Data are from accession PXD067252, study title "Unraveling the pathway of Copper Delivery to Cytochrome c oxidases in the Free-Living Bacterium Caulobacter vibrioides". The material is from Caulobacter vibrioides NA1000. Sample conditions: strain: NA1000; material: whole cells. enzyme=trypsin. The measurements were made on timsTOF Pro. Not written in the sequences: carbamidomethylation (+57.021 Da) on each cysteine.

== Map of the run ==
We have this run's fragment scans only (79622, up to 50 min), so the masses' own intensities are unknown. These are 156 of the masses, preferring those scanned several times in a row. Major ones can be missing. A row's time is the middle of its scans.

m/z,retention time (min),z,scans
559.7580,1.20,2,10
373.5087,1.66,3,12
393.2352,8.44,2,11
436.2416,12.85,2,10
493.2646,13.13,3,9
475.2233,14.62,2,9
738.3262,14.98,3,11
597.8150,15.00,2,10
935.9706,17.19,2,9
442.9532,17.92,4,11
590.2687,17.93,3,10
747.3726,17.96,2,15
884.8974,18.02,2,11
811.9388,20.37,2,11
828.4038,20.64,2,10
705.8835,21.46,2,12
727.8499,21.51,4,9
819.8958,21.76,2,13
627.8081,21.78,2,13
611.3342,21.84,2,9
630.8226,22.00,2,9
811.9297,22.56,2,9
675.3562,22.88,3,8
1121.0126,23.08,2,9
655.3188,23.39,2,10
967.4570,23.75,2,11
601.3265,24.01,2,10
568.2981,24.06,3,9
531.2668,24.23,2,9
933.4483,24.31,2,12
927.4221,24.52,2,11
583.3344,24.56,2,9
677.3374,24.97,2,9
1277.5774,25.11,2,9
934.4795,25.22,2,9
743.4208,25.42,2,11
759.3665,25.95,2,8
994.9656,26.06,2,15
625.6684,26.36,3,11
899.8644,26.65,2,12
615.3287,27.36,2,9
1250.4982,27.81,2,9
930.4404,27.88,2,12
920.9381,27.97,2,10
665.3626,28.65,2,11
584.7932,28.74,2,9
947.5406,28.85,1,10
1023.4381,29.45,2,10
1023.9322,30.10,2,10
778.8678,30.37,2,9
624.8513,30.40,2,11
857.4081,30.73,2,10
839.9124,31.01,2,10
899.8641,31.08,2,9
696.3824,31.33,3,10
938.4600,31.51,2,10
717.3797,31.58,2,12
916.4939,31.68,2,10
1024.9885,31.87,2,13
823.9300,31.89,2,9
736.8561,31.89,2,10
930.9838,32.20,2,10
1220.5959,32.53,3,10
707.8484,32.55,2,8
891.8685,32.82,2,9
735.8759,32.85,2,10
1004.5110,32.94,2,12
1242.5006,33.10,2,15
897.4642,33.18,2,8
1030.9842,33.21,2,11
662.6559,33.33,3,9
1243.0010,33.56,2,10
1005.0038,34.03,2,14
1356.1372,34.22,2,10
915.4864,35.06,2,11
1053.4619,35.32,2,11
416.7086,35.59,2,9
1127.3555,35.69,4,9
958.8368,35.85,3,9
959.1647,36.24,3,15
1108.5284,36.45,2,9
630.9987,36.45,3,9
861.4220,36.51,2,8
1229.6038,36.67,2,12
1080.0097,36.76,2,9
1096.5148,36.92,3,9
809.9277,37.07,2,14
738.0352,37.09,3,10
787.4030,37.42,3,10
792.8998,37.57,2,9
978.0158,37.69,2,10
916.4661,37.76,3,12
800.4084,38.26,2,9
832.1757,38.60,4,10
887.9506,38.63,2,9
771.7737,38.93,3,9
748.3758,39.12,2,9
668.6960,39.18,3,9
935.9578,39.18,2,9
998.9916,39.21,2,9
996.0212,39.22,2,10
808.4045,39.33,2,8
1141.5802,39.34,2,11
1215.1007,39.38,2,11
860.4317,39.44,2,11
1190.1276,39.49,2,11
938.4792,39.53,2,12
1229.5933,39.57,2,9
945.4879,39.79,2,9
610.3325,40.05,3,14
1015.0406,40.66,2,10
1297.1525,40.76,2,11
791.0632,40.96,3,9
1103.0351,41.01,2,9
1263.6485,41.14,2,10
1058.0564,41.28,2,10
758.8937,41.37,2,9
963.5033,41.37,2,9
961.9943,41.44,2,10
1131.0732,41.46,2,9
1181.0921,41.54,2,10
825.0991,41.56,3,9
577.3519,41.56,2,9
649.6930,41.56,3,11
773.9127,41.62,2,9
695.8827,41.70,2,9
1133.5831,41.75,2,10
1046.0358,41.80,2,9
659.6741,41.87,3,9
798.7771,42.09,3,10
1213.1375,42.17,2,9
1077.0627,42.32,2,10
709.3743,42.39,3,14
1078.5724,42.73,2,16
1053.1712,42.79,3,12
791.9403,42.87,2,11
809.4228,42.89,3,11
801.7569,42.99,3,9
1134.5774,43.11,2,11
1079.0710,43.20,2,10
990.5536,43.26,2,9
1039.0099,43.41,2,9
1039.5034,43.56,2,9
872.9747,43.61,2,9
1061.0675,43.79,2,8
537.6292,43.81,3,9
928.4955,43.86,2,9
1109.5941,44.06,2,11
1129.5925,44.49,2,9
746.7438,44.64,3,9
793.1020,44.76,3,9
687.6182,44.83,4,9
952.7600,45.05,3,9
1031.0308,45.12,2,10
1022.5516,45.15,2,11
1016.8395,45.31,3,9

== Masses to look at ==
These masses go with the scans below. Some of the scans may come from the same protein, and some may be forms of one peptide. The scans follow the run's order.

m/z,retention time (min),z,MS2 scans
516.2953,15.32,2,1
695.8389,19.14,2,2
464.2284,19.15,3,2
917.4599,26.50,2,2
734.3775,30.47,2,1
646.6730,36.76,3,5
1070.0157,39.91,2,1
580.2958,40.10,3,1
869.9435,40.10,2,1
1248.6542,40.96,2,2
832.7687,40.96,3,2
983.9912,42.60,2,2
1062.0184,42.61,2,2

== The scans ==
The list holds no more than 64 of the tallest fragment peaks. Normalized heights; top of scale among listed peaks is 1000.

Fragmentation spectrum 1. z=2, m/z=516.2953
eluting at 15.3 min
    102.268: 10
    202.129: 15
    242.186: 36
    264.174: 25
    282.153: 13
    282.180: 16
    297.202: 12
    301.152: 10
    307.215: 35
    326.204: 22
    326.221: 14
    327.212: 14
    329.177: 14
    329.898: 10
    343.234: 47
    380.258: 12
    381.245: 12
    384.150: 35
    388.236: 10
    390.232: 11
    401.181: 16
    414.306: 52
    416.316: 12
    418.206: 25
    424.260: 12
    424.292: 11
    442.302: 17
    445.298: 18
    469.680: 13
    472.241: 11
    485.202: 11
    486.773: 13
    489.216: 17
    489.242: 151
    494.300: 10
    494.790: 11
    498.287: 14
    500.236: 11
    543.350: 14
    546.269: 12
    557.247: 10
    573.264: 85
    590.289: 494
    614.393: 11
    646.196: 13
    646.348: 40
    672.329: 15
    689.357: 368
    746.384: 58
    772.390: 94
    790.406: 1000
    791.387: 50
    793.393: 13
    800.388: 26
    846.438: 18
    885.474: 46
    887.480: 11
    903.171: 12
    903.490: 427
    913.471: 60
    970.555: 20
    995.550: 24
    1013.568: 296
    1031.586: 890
Assignment: KLTVTAQDR
Probability: 0.99
Other possibilities: none found
From: Multidrug/protein/lipid ABC transporter family, ATP-binding and permease protein (CCNA_03383, A0A0H3CD50)
Assignments:
b2: 242.186
int. TAQ: 301.152
b3-NH3: 326.204
b3: 343.234
y3-NH3: 401.181
a4: 414.306
y3: 418.206
b4-H2O: 424.292
b4: 442.302
y4: 489.242
b5: 543.350
y5-NH3: 573.264
y5: 590.289
b6: 614.393
y6-NH3: 672.329
y6: 689.357
y7-H2O: 772.390
y7: 790.406
y8-H2O: 885.474
y8: 903.490
prec: 1031.586

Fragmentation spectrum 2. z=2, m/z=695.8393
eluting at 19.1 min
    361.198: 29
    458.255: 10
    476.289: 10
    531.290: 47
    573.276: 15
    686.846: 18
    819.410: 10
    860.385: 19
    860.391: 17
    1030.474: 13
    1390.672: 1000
Assignment: FGRPDATDEQVR
Probability: 0.90
Other possibilities: none found
From: Multidrug/protein/lipid ABC transporter family, ATP-binding and permease protein (CCNA_03383, A0A0H3CD50)
Assignments:
b3: 361.198
b4: 458.255
y4: 531.290
b5: 573.276
prec-H2O 2+: 686.846
b8: 860.391
y9: 1030.474
prec: 1390.672

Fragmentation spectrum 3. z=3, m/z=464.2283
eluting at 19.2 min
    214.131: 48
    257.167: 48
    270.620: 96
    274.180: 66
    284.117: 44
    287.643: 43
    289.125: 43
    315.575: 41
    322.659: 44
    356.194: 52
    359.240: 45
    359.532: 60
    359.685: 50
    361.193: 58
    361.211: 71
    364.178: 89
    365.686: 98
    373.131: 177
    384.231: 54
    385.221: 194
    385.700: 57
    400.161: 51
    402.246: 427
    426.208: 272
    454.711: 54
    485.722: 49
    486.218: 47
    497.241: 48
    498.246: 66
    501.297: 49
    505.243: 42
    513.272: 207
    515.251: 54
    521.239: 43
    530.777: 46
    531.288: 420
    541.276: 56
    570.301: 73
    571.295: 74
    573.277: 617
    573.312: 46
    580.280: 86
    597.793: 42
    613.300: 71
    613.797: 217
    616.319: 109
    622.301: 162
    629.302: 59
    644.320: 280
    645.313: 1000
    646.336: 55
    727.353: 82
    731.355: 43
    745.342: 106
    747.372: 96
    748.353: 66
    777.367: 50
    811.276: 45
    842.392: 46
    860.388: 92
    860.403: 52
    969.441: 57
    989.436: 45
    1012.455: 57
The same neutral mass as scan 2, at another charge and at about the same time. Shared peaks include that scan's b3, b5, b8 and y4.
Assignment: FGRPDATDEQVR
Probability: 0.99
Other possibilities: none found
From: Multidrug/protein/lipid ABC transporter family, ATP-binding and permease protein (CCNA_03383, A0A0H3CD50)
Assignments:
int. GR: 214.131
b6 2+: 322.659
b3: 361.193
b7-H2O 2+: 364.178
y3-NH3: 385.221
y3: 402.246
int. GRPD: 426.208
b9-H2O 2+: 486.218
y4-H2O: 513.272
y4: 531.288
b5: 573.277
y11-H2O 2+: 613.300
y11-NH3 2+: 613.797
a6: 616.319
y11 2+: 622.301
b6: 644.320
b7-H2O: 727.353
y6: 747.372
b8-H2O: 842.392
b8: 860.388
b9: 989.436
y9-H2O: 1012.455

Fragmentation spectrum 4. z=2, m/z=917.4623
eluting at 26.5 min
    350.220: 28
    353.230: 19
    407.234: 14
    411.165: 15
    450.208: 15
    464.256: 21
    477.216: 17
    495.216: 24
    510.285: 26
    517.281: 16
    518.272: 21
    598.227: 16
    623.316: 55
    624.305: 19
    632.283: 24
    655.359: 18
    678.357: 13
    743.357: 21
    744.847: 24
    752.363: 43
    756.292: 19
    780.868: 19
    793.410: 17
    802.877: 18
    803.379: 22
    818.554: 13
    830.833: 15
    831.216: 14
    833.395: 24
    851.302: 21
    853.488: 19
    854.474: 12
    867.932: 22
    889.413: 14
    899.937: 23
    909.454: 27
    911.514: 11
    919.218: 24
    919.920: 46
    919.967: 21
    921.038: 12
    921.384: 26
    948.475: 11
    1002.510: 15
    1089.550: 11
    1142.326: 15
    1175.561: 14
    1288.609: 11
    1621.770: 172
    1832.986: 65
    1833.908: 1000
Assignment: VIHGTDEHISLDNVER
Probability: 0.99
Other possibilities: none found
From: Carboxypeptidase S (CCNA_00773, A0A0H3C6J6)
Assignments:
b3: 350.220
b4: 407.234
y8-H2O 2+: 464.256
y4: 517.281
b6: 623.316
b7: 752.363
y14-NH3 2+: 802.877
y14-NH3 2+ M+1: 803.379
y15 2+: 867.932
b8: 889.413
b9: 1002.510
b10: 1089.550
y14: 1621.770

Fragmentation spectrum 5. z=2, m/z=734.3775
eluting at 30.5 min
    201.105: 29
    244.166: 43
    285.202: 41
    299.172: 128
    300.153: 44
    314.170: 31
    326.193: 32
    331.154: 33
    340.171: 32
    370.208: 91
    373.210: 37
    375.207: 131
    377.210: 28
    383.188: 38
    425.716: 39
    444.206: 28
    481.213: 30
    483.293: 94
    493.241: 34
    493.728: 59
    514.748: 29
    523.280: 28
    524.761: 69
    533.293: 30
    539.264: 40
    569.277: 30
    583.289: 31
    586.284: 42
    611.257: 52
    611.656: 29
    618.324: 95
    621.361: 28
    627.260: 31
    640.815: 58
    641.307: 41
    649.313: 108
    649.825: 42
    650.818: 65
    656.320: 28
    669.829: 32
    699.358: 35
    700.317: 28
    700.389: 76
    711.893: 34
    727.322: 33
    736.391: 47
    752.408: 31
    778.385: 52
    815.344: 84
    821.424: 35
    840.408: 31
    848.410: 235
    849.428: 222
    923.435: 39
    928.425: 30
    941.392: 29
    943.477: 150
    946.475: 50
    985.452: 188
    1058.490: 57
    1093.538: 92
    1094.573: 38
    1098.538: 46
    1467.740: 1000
Assignment: AVQAIHDNPFPMK
Probability: 0.99
Other possibilities: none found
From: Carboxypeptidase S (CCNA_00773, A0A0H3C6J6)
Assignments:
b3: 299.172
b4: 370.208
y3: 375.207
b5: 483.293
y8 2+: 493.241
y11-NH3 2+: 640.815
y11 2+: 649.313
a8: 821.424
y7: 848.410
b8: 849.428
b9: 946.475
y8: 985.452
b10: 1093.538
y9: 1098.538
prec: 1467.740

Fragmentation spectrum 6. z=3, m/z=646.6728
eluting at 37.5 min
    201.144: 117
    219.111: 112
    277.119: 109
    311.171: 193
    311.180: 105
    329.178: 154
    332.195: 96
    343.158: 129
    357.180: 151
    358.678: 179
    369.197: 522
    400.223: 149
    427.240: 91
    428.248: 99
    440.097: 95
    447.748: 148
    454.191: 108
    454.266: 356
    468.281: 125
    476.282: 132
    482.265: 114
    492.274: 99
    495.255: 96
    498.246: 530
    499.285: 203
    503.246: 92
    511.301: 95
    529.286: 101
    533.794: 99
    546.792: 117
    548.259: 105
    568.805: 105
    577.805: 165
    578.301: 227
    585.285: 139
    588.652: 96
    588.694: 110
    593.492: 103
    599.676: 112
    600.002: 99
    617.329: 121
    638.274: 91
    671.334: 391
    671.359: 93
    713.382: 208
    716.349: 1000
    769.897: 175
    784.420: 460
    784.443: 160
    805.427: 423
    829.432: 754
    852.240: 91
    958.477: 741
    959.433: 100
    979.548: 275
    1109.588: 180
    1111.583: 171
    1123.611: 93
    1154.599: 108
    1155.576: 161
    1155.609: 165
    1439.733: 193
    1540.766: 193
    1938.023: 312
Assignment: AKEAVGDLPVELAFEGHR
Probability: 0.99
Other possibilities: none found
From: Carboxypeptidase S (CCNA_00773, A0A0H3C6J6)
Assignments:
int. AF: 219.111
int. FE: 277.119
b3-H2O: 311.171
b3: 329.178
int. LAF: 332.195
int. EAVG: 357.180
y6 2+: 358.678
y3: 369.197
b4: 400.223
int. KEAV: 428.248
b5-NH3: 482.265
y4: 498.246
b5: 499.285
b11-NH3 2+: 546.792
y10-H2O 2+: 568.805
y10 2+: 577.805
b7: 671.334
y6: 716.349
y14 2+: 769.897
b8: 784.420
y15 2+: 805.427
y7: 829.432
y8: 958.477
b11: 1109.588
y10: 1154.599
y13: 1439.733
prec: 1938.023

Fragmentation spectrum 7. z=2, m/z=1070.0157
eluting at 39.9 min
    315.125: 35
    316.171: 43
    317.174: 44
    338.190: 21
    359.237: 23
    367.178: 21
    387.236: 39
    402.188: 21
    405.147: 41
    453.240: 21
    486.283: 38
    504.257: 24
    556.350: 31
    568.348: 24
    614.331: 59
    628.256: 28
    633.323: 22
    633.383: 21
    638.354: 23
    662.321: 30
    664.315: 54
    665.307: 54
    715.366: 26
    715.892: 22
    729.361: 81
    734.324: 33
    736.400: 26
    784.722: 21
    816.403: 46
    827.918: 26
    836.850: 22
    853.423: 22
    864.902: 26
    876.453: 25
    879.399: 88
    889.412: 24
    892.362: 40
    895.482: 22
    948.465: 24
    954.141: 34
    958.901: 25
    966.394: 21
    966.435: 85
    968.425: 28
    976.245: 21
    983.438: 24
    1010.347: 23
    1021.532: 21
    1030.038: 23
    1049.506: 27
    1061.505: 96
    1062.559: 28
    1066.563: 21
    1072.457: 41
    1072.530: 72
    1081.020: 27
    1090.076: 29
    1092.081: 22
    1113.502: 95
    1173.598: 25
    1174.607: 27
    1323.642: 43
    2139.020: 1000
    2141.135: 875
Assignment: MALVAQDSPLFSGSAM[Oxidation]DNIR
Probability: 0.90
Other possibilities: none found
From: Multidrug/protein/lipid ABC transporter family, ATP-binding and permease protein (CCNA_03383, A0A0H3CD50)
Assignments:
b3: 316.171
b5: 486.283
b6: 614.331
y12 2+: 662.321
y5: 664.315
b7: 729.361
b8: 816.403
y8: 879.399
y9: 966.435
y10-CH4SO: 1049.506
prec-NH3 2+: 1061.505
y10: 1113.502
b11: 1173.598
b11 M+1: 1174.607
y12: 1323.642
prec: 2139.020

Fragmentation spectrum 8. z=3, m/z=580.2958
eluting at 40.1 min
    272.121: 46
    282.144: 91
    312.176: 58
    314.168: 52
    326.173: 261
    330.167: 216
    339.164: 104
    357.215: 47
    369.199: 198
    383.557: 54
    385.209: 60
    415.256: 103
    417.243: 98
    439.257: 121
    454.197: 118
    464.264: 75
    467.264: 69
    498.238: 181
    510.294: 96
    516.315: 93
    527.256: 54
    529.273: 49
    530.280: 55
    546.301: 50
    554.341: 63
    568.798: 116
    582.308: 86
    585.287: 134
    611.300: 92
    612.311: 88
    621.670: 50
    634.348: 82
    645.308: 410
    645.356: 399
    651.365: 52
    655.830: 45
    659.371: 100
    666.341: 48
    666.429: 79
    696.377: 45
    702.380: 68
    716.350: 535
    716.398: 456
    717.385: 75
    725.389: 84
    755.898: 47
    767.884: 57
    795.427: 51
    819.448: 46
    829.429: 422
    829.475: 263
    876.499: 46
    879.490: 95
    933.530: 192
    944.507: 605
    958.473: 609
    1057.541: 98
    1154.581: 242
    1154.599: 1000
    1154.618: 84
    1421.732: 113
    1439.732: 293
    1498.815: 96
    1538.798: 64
Against scan 6, the neutral mass is about 199.13 Da lighter. Shared peaks include that scan's y3, y4, y6, y7, y8, y10 and y13. Moved by the same mass: that scan's b8 to 585.287 (b6 here).
Assignment: EAVGDLPVELAFEGHR
Probability: 0.99
Other possibilities: none found
From: Carboxypeptidase S (CCNA_00773, A0A0H3C6J6)
Assignments:
b3-H2O: 282.144
y2: 312.176
int. ELA: 314.168
int. DLP: 326.173
b4-H2O: 339.164
y3: 369.199
int. VGDL: 385.209
int. LPVE: 439.257
b5-H2O: 454.197
y4: 498.238
int. PVELA: 510.294
y9 2+: 529.273
y10-H2O 2+: 568.798
b6: 585.287
y11 2+: 634.348
y5: 645.308
y6: 716.350
y7: 829.429
y8: 958.473
y9: 1057.541
y10: 1154.599
y13-H2O: 1421.732
y13: 1439.732
y14: 1538.798
Likely co-fragmented peptide: TLDLAEVIER, 2+, precursor 579.82. Ions: b3 330.167, y3 417.243, y4 516.315, y5 645.356, y7 829.475, y8 944.507

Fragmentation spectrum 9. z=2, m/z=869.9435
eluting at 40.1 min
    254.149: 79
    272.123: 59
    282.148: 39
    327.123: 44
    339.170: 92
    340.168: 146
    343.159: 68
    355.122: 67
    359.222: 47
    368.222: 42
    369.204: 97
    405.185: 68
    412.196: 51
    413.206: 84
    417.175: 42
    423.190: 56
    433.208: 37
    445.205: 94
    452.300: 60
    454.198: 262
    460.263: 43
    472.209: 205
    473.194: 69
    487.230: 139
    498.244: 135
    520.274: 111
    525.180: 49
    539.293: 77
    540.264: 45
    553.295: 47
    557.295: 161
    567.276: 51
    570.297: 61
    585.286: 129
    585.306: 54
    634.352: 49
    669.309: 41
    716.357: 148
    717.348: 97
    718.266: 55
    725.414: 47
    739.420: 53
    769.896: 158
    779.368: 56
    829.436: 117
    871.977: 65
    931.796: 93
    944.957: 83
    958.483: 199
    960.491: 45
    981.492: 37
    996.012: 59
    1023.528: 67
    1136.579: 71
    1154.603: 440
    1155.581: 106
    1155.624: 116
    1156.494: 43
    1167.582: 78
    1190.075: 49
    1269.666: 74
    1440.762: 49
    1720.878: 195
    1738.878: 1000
Same neutral mass as scan 8, at another charge and at about the same time. Shared peaks include scan 8's b6, y3, y4, y6, y7, y8, y10 and y11 2+.
Assignment: EAVGDLPVELAFEGHR
Probability: 0.99
Other possibilities: none found
From: Carboxypeptidase S (CCNA_00773, A0A0H3C6J6)
Assignments:
b3-H2O: 282.148
b4-H2O: 339.170
y3: 369.204
b5-H2O: 454.198
b5: 472.209
y4: 498.244
y9-H2O 2+: 520.274
a6: 557.295
b6-H2O: 567.276
b6: 585.286
y11 2+: 634.352
y6: 716.357
y14 2+: 769.896
y7: 829.436
y8: 958.483
b10: 1023.528
y10-H2O: 1136.579
y10: 1154.603
prec: 1738.878

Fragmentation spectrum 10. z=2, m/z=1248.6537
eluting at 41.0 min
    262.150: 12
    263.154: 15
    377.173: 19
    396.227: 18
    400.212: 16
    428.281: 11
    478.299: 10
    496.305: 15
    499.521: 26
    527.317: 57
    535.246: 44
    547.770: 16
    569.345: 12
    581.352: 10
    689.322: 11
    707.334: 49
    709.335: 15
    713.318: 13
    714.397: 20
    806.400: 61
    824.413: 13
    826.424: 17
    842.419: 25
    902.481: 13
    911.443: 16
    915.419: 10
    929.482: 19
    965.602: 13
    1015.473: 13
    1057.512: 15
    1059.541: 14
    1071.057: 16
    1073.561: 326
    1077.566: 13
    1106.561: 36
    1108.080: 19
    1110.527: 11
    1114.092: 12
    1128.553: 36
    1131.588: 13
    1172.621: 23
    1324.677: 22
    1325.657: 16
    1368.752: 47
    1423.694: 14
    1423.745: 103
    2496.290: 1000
Assignment: TLAGLAADESQAPVVPGLVTAGTDSR
Probability: 0.90
Other possibilities: none found
From: Carboxypeptidase S (CCNA_00773, A0A0H3C6J6)
Assignments:
y2: 262.150
y3: 377.173
int. QAPV: 396.227
b6: 527.317
y5: 535.246
y7-H2O: 689.322
y7: 707.334
y8: 806.400
b9-H2O: 824.413
b9: 842.419
b10-H2O: 911.443
b11: 1057.512
y11: 1073.561
y22 2+: 1077.566
b12-H2O: 1110.527
b12: 1128.553
y12: 1172.621
b14: 1324.677
y14: 1368.752
b15: 1423.745
prec: 2496.290

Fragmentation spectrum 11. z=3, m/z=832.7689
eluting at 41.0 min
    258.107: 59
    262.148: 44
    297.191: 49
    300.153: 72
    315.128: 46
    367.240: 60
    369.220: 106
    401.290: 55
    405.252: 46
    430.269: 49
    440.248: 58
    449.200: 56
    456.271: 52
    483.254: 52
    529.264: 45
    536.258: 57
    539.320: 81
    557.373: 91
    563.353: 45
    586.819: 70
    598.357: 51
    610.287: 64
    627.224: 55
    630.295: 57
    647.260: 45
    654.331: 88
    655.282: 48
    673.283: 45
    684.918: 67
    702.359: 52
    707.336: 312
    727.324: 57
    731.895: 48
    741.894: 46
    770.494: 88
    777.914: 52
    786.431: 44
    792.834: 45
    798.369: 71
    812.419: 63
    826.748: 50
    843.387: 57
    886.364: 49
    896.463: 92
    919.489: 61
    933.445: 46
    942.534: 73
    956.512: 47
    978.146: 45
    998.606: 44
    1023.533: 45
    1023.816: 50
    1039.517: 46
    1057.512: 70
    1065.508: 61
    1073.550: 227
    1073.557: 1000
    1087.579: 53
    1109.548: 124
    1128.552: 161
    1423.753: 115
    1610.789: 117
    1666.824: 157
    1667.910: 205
The same neutral mass as scan 10, in a different charge state and at about the same time. Shared peaks include that scan's b11, b12, b15, y2, y7 and y11.
Assignment: TLAGLAADESQAPVVPGLVTAGTDSR
Probability: 0.90
Other possibilities: none found
From: Carboxypeptidase S (CCNA_00773, A0A0H3C6J6)
Assignments:
int. AAD: 258.107
y2: 262.148
int. PGLVTA: 539.320
int. PVVPGL: 563.353
y12 2+: 586.819
b7: 598.357
y7: 707.336
y9: 919.489
b11-H2O: 1039.517
b11: 1057.512
y11: 1073.557
b12: 1128.552
b15: 1423.753

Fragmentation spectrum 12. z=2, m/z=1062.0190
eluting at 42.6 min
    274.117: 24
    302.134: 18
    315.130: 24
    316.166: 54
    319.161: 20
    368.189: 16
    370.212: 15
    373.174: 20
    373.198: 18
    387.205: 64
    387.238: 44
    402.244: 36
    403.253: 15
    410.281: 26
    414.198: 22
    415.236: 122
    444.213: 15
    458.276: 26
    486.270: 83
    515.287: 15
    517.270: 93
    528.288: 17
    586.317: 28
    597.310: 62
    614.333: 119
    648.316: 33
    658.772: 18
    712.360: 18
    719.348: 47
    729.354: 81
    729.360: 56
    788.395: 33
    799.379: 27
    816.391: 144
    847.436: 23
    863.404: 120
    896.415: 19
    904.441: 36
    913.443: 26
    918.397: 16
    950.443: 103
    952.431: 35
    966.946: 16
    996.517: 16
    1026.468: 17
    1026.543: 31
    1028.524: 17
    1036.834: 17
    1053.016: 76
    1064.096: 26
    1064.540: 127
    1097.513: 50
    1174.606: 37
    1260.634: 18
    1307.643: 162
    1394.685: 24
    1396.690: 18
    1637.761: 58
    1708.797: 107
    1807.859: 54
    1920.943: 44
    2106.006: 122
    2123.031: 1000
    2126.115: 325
Compared with scan 7, the neutral mass is about 15.99 Da lighter. Recurring here: scan 7's b3, b6, b7 and b8. Shifted by that mass: that scan's y5 to 648.316, y8 to 863.404, y9 to 950.443, y10 to 1097.513, y12 to 1307.643.
Assignment: MALVAQDSPLFSGSAMDNIR
Probability: 0.99
Other possibilities: none found
From: Multidrug/protein/lipid ABC transporter family, ATP-binding and permease protein (CCNA_03383, A0A0H3CD50)
Assignments:
int. AQD: 315.130
b3: 316.166
y3: 402.244
int. VAQD: 414.198
b4: 415.236
a5: 458.276
b5: 486.270
y4: 517.270
b6-NH3: 597.310
b6: 614.333
y5: 648.316
y6: 719.348
b7: 729.360
a8: 788.395
b8-NH3: 799.379
b8: 816.391
y8: 863.404
b9-NH3: 896.415
y17 2+: 904.441
b9: 913.443
y9: 950.443
b10: 1026.543
prec-H2O 2+: 1053.016
y10: 1097.513
b12: 1260.634
y12: 1307.643
y13: 1394.685
y15: 1637.761
y16: 1708.797
y17: 1807.859
y18: 1920.943
prec: 2123.031

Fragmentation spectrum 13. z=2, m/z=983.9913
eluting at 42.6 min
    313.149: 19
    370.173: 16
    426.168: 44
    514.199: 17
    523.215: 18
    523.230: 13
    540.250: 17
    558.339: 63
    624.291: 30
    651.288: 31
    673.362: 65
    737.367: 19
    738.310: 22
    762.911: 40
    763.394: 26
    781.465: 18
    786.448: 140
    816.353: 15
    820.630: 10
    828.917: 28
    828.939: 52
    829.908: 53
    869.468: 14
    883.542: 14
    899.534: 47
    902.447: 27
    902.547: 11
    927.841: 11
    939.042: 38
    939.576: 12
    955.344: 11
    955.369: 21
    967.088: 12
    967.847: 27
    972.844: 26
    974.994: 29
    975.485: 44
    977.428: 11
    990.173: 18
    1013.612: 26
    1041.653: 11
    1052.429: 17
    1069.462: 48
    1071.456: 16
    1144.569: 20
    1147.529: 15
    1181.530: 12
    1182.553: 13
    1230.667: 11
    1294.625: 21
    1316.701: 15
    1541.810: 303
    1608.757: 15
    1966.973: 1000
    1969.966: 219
Assignment: FYDPQSGCILLDGVNLR
Probability: 0.99
Other possibilities: none found
From: Multidrug/protein/lipid ABC transporter family, ATP-binding and permease protein (CCNA_03383, A0A0H3CD50)
Assignments:
int. PQS: 313.149
int. PQSG: 370.173
b3: 426.168
b4: 523.215
y5: 558.339
b5: 651.288
y6: 673.362
b6: 738.310
y14-NH3 2+: 762.911
y7: 786.448
y15 2+: 828.917
y8: 899.534
b8: 955.369
prec-H2O 2+: 974.994
prec-NH3 2+: 975.485
b10: 1181.530
b11: 1294.625
y12: 1316.701
y14: 1541.810
prec: 1966.973

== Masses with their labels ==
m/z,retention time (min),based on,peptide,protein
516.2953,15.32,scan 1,KLTVTAQDR,"Multidrug/protein/lipid ABC transporter family, ATP-binding and permease protein (A0A0H3CD50)"
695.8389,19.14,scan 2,FGRPDATDEQVR,"Multidrug/protein/lipid ABC transporter family, ATP-binding and permease protein (A0A0H3CD50)"
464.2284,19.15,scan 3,FGRPDATDEQVR,"Multidrug/protein/lipid ABC transporter family, ATP-binding and permease protein (A0A0H3CD50)"
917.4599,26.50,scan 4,VIHGTDEHISLDNVER,Carboxypeptidase S (A0A0H3C6J6)
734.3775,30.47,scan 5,AVQAIHDNPFPMK,Carboxypeptidase S (A0A0H3C6J6)
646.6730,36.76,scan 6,AKEAVGDLPVELAFEGHR,Carboxypeptidase S (A0A0H3C6J6)
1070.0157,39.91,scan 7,MALVAQDSPLFSGSAM[Oxidation]DNIR,"Multidrug/protein/lipid ABC transporter family, ATP-binding and permease protein (A0A0H3CD50)"
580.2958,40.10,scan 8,EAVGDLPVELAFEGHR,Carboxypeptidase S (A0A0H3C6J6)
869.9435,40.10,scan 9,EAVGDLPVELAFEGHR,Carboxypeptidase S (A0A0H3C6J6)
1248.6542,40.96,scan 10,TLAGLAADESQAPVVPGLVTAGTDSR,Carboxypeptidase S (A0A0H3C6J6)
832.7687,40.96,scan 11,TLAGLAADESQAPVVPGLVTAGTDSR,Carboxypeptidase S (A0A0H3C6J6)
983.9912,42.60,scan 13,FYDPQSGCILLDGVNLR,"Multidrug/protein/lipid ABC transporter family, ATP-binding and permease protein (A0A0H3CD50)"
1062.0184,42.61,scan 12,MALVAQDSPLFSGSAMDNIR,"Multidrug/protein/lipid ABC transporter family, ATP-binding and permease protein (A0A0H3CD50)"

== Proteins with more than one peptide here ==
- Scans 1, 2, 3, 7, 12 and 13: 4 peptides of Multidrug/protein/lipid ABC transporter family, ATP-binding and permease protein (CCNA_03383, A0A0H3CD50). These scans cover residues 220-228, 425-441 and 452-483 of its 617 residues.
- Scans 4, 5, 6, 8, 9, 10 and 11: 5 peptides of Carboxypeptidase S (CCNA_00773, A0A0H3C6J6). These scans cover residues 277-289, 380-397, 413-438 and 462-477 of its 492 residues.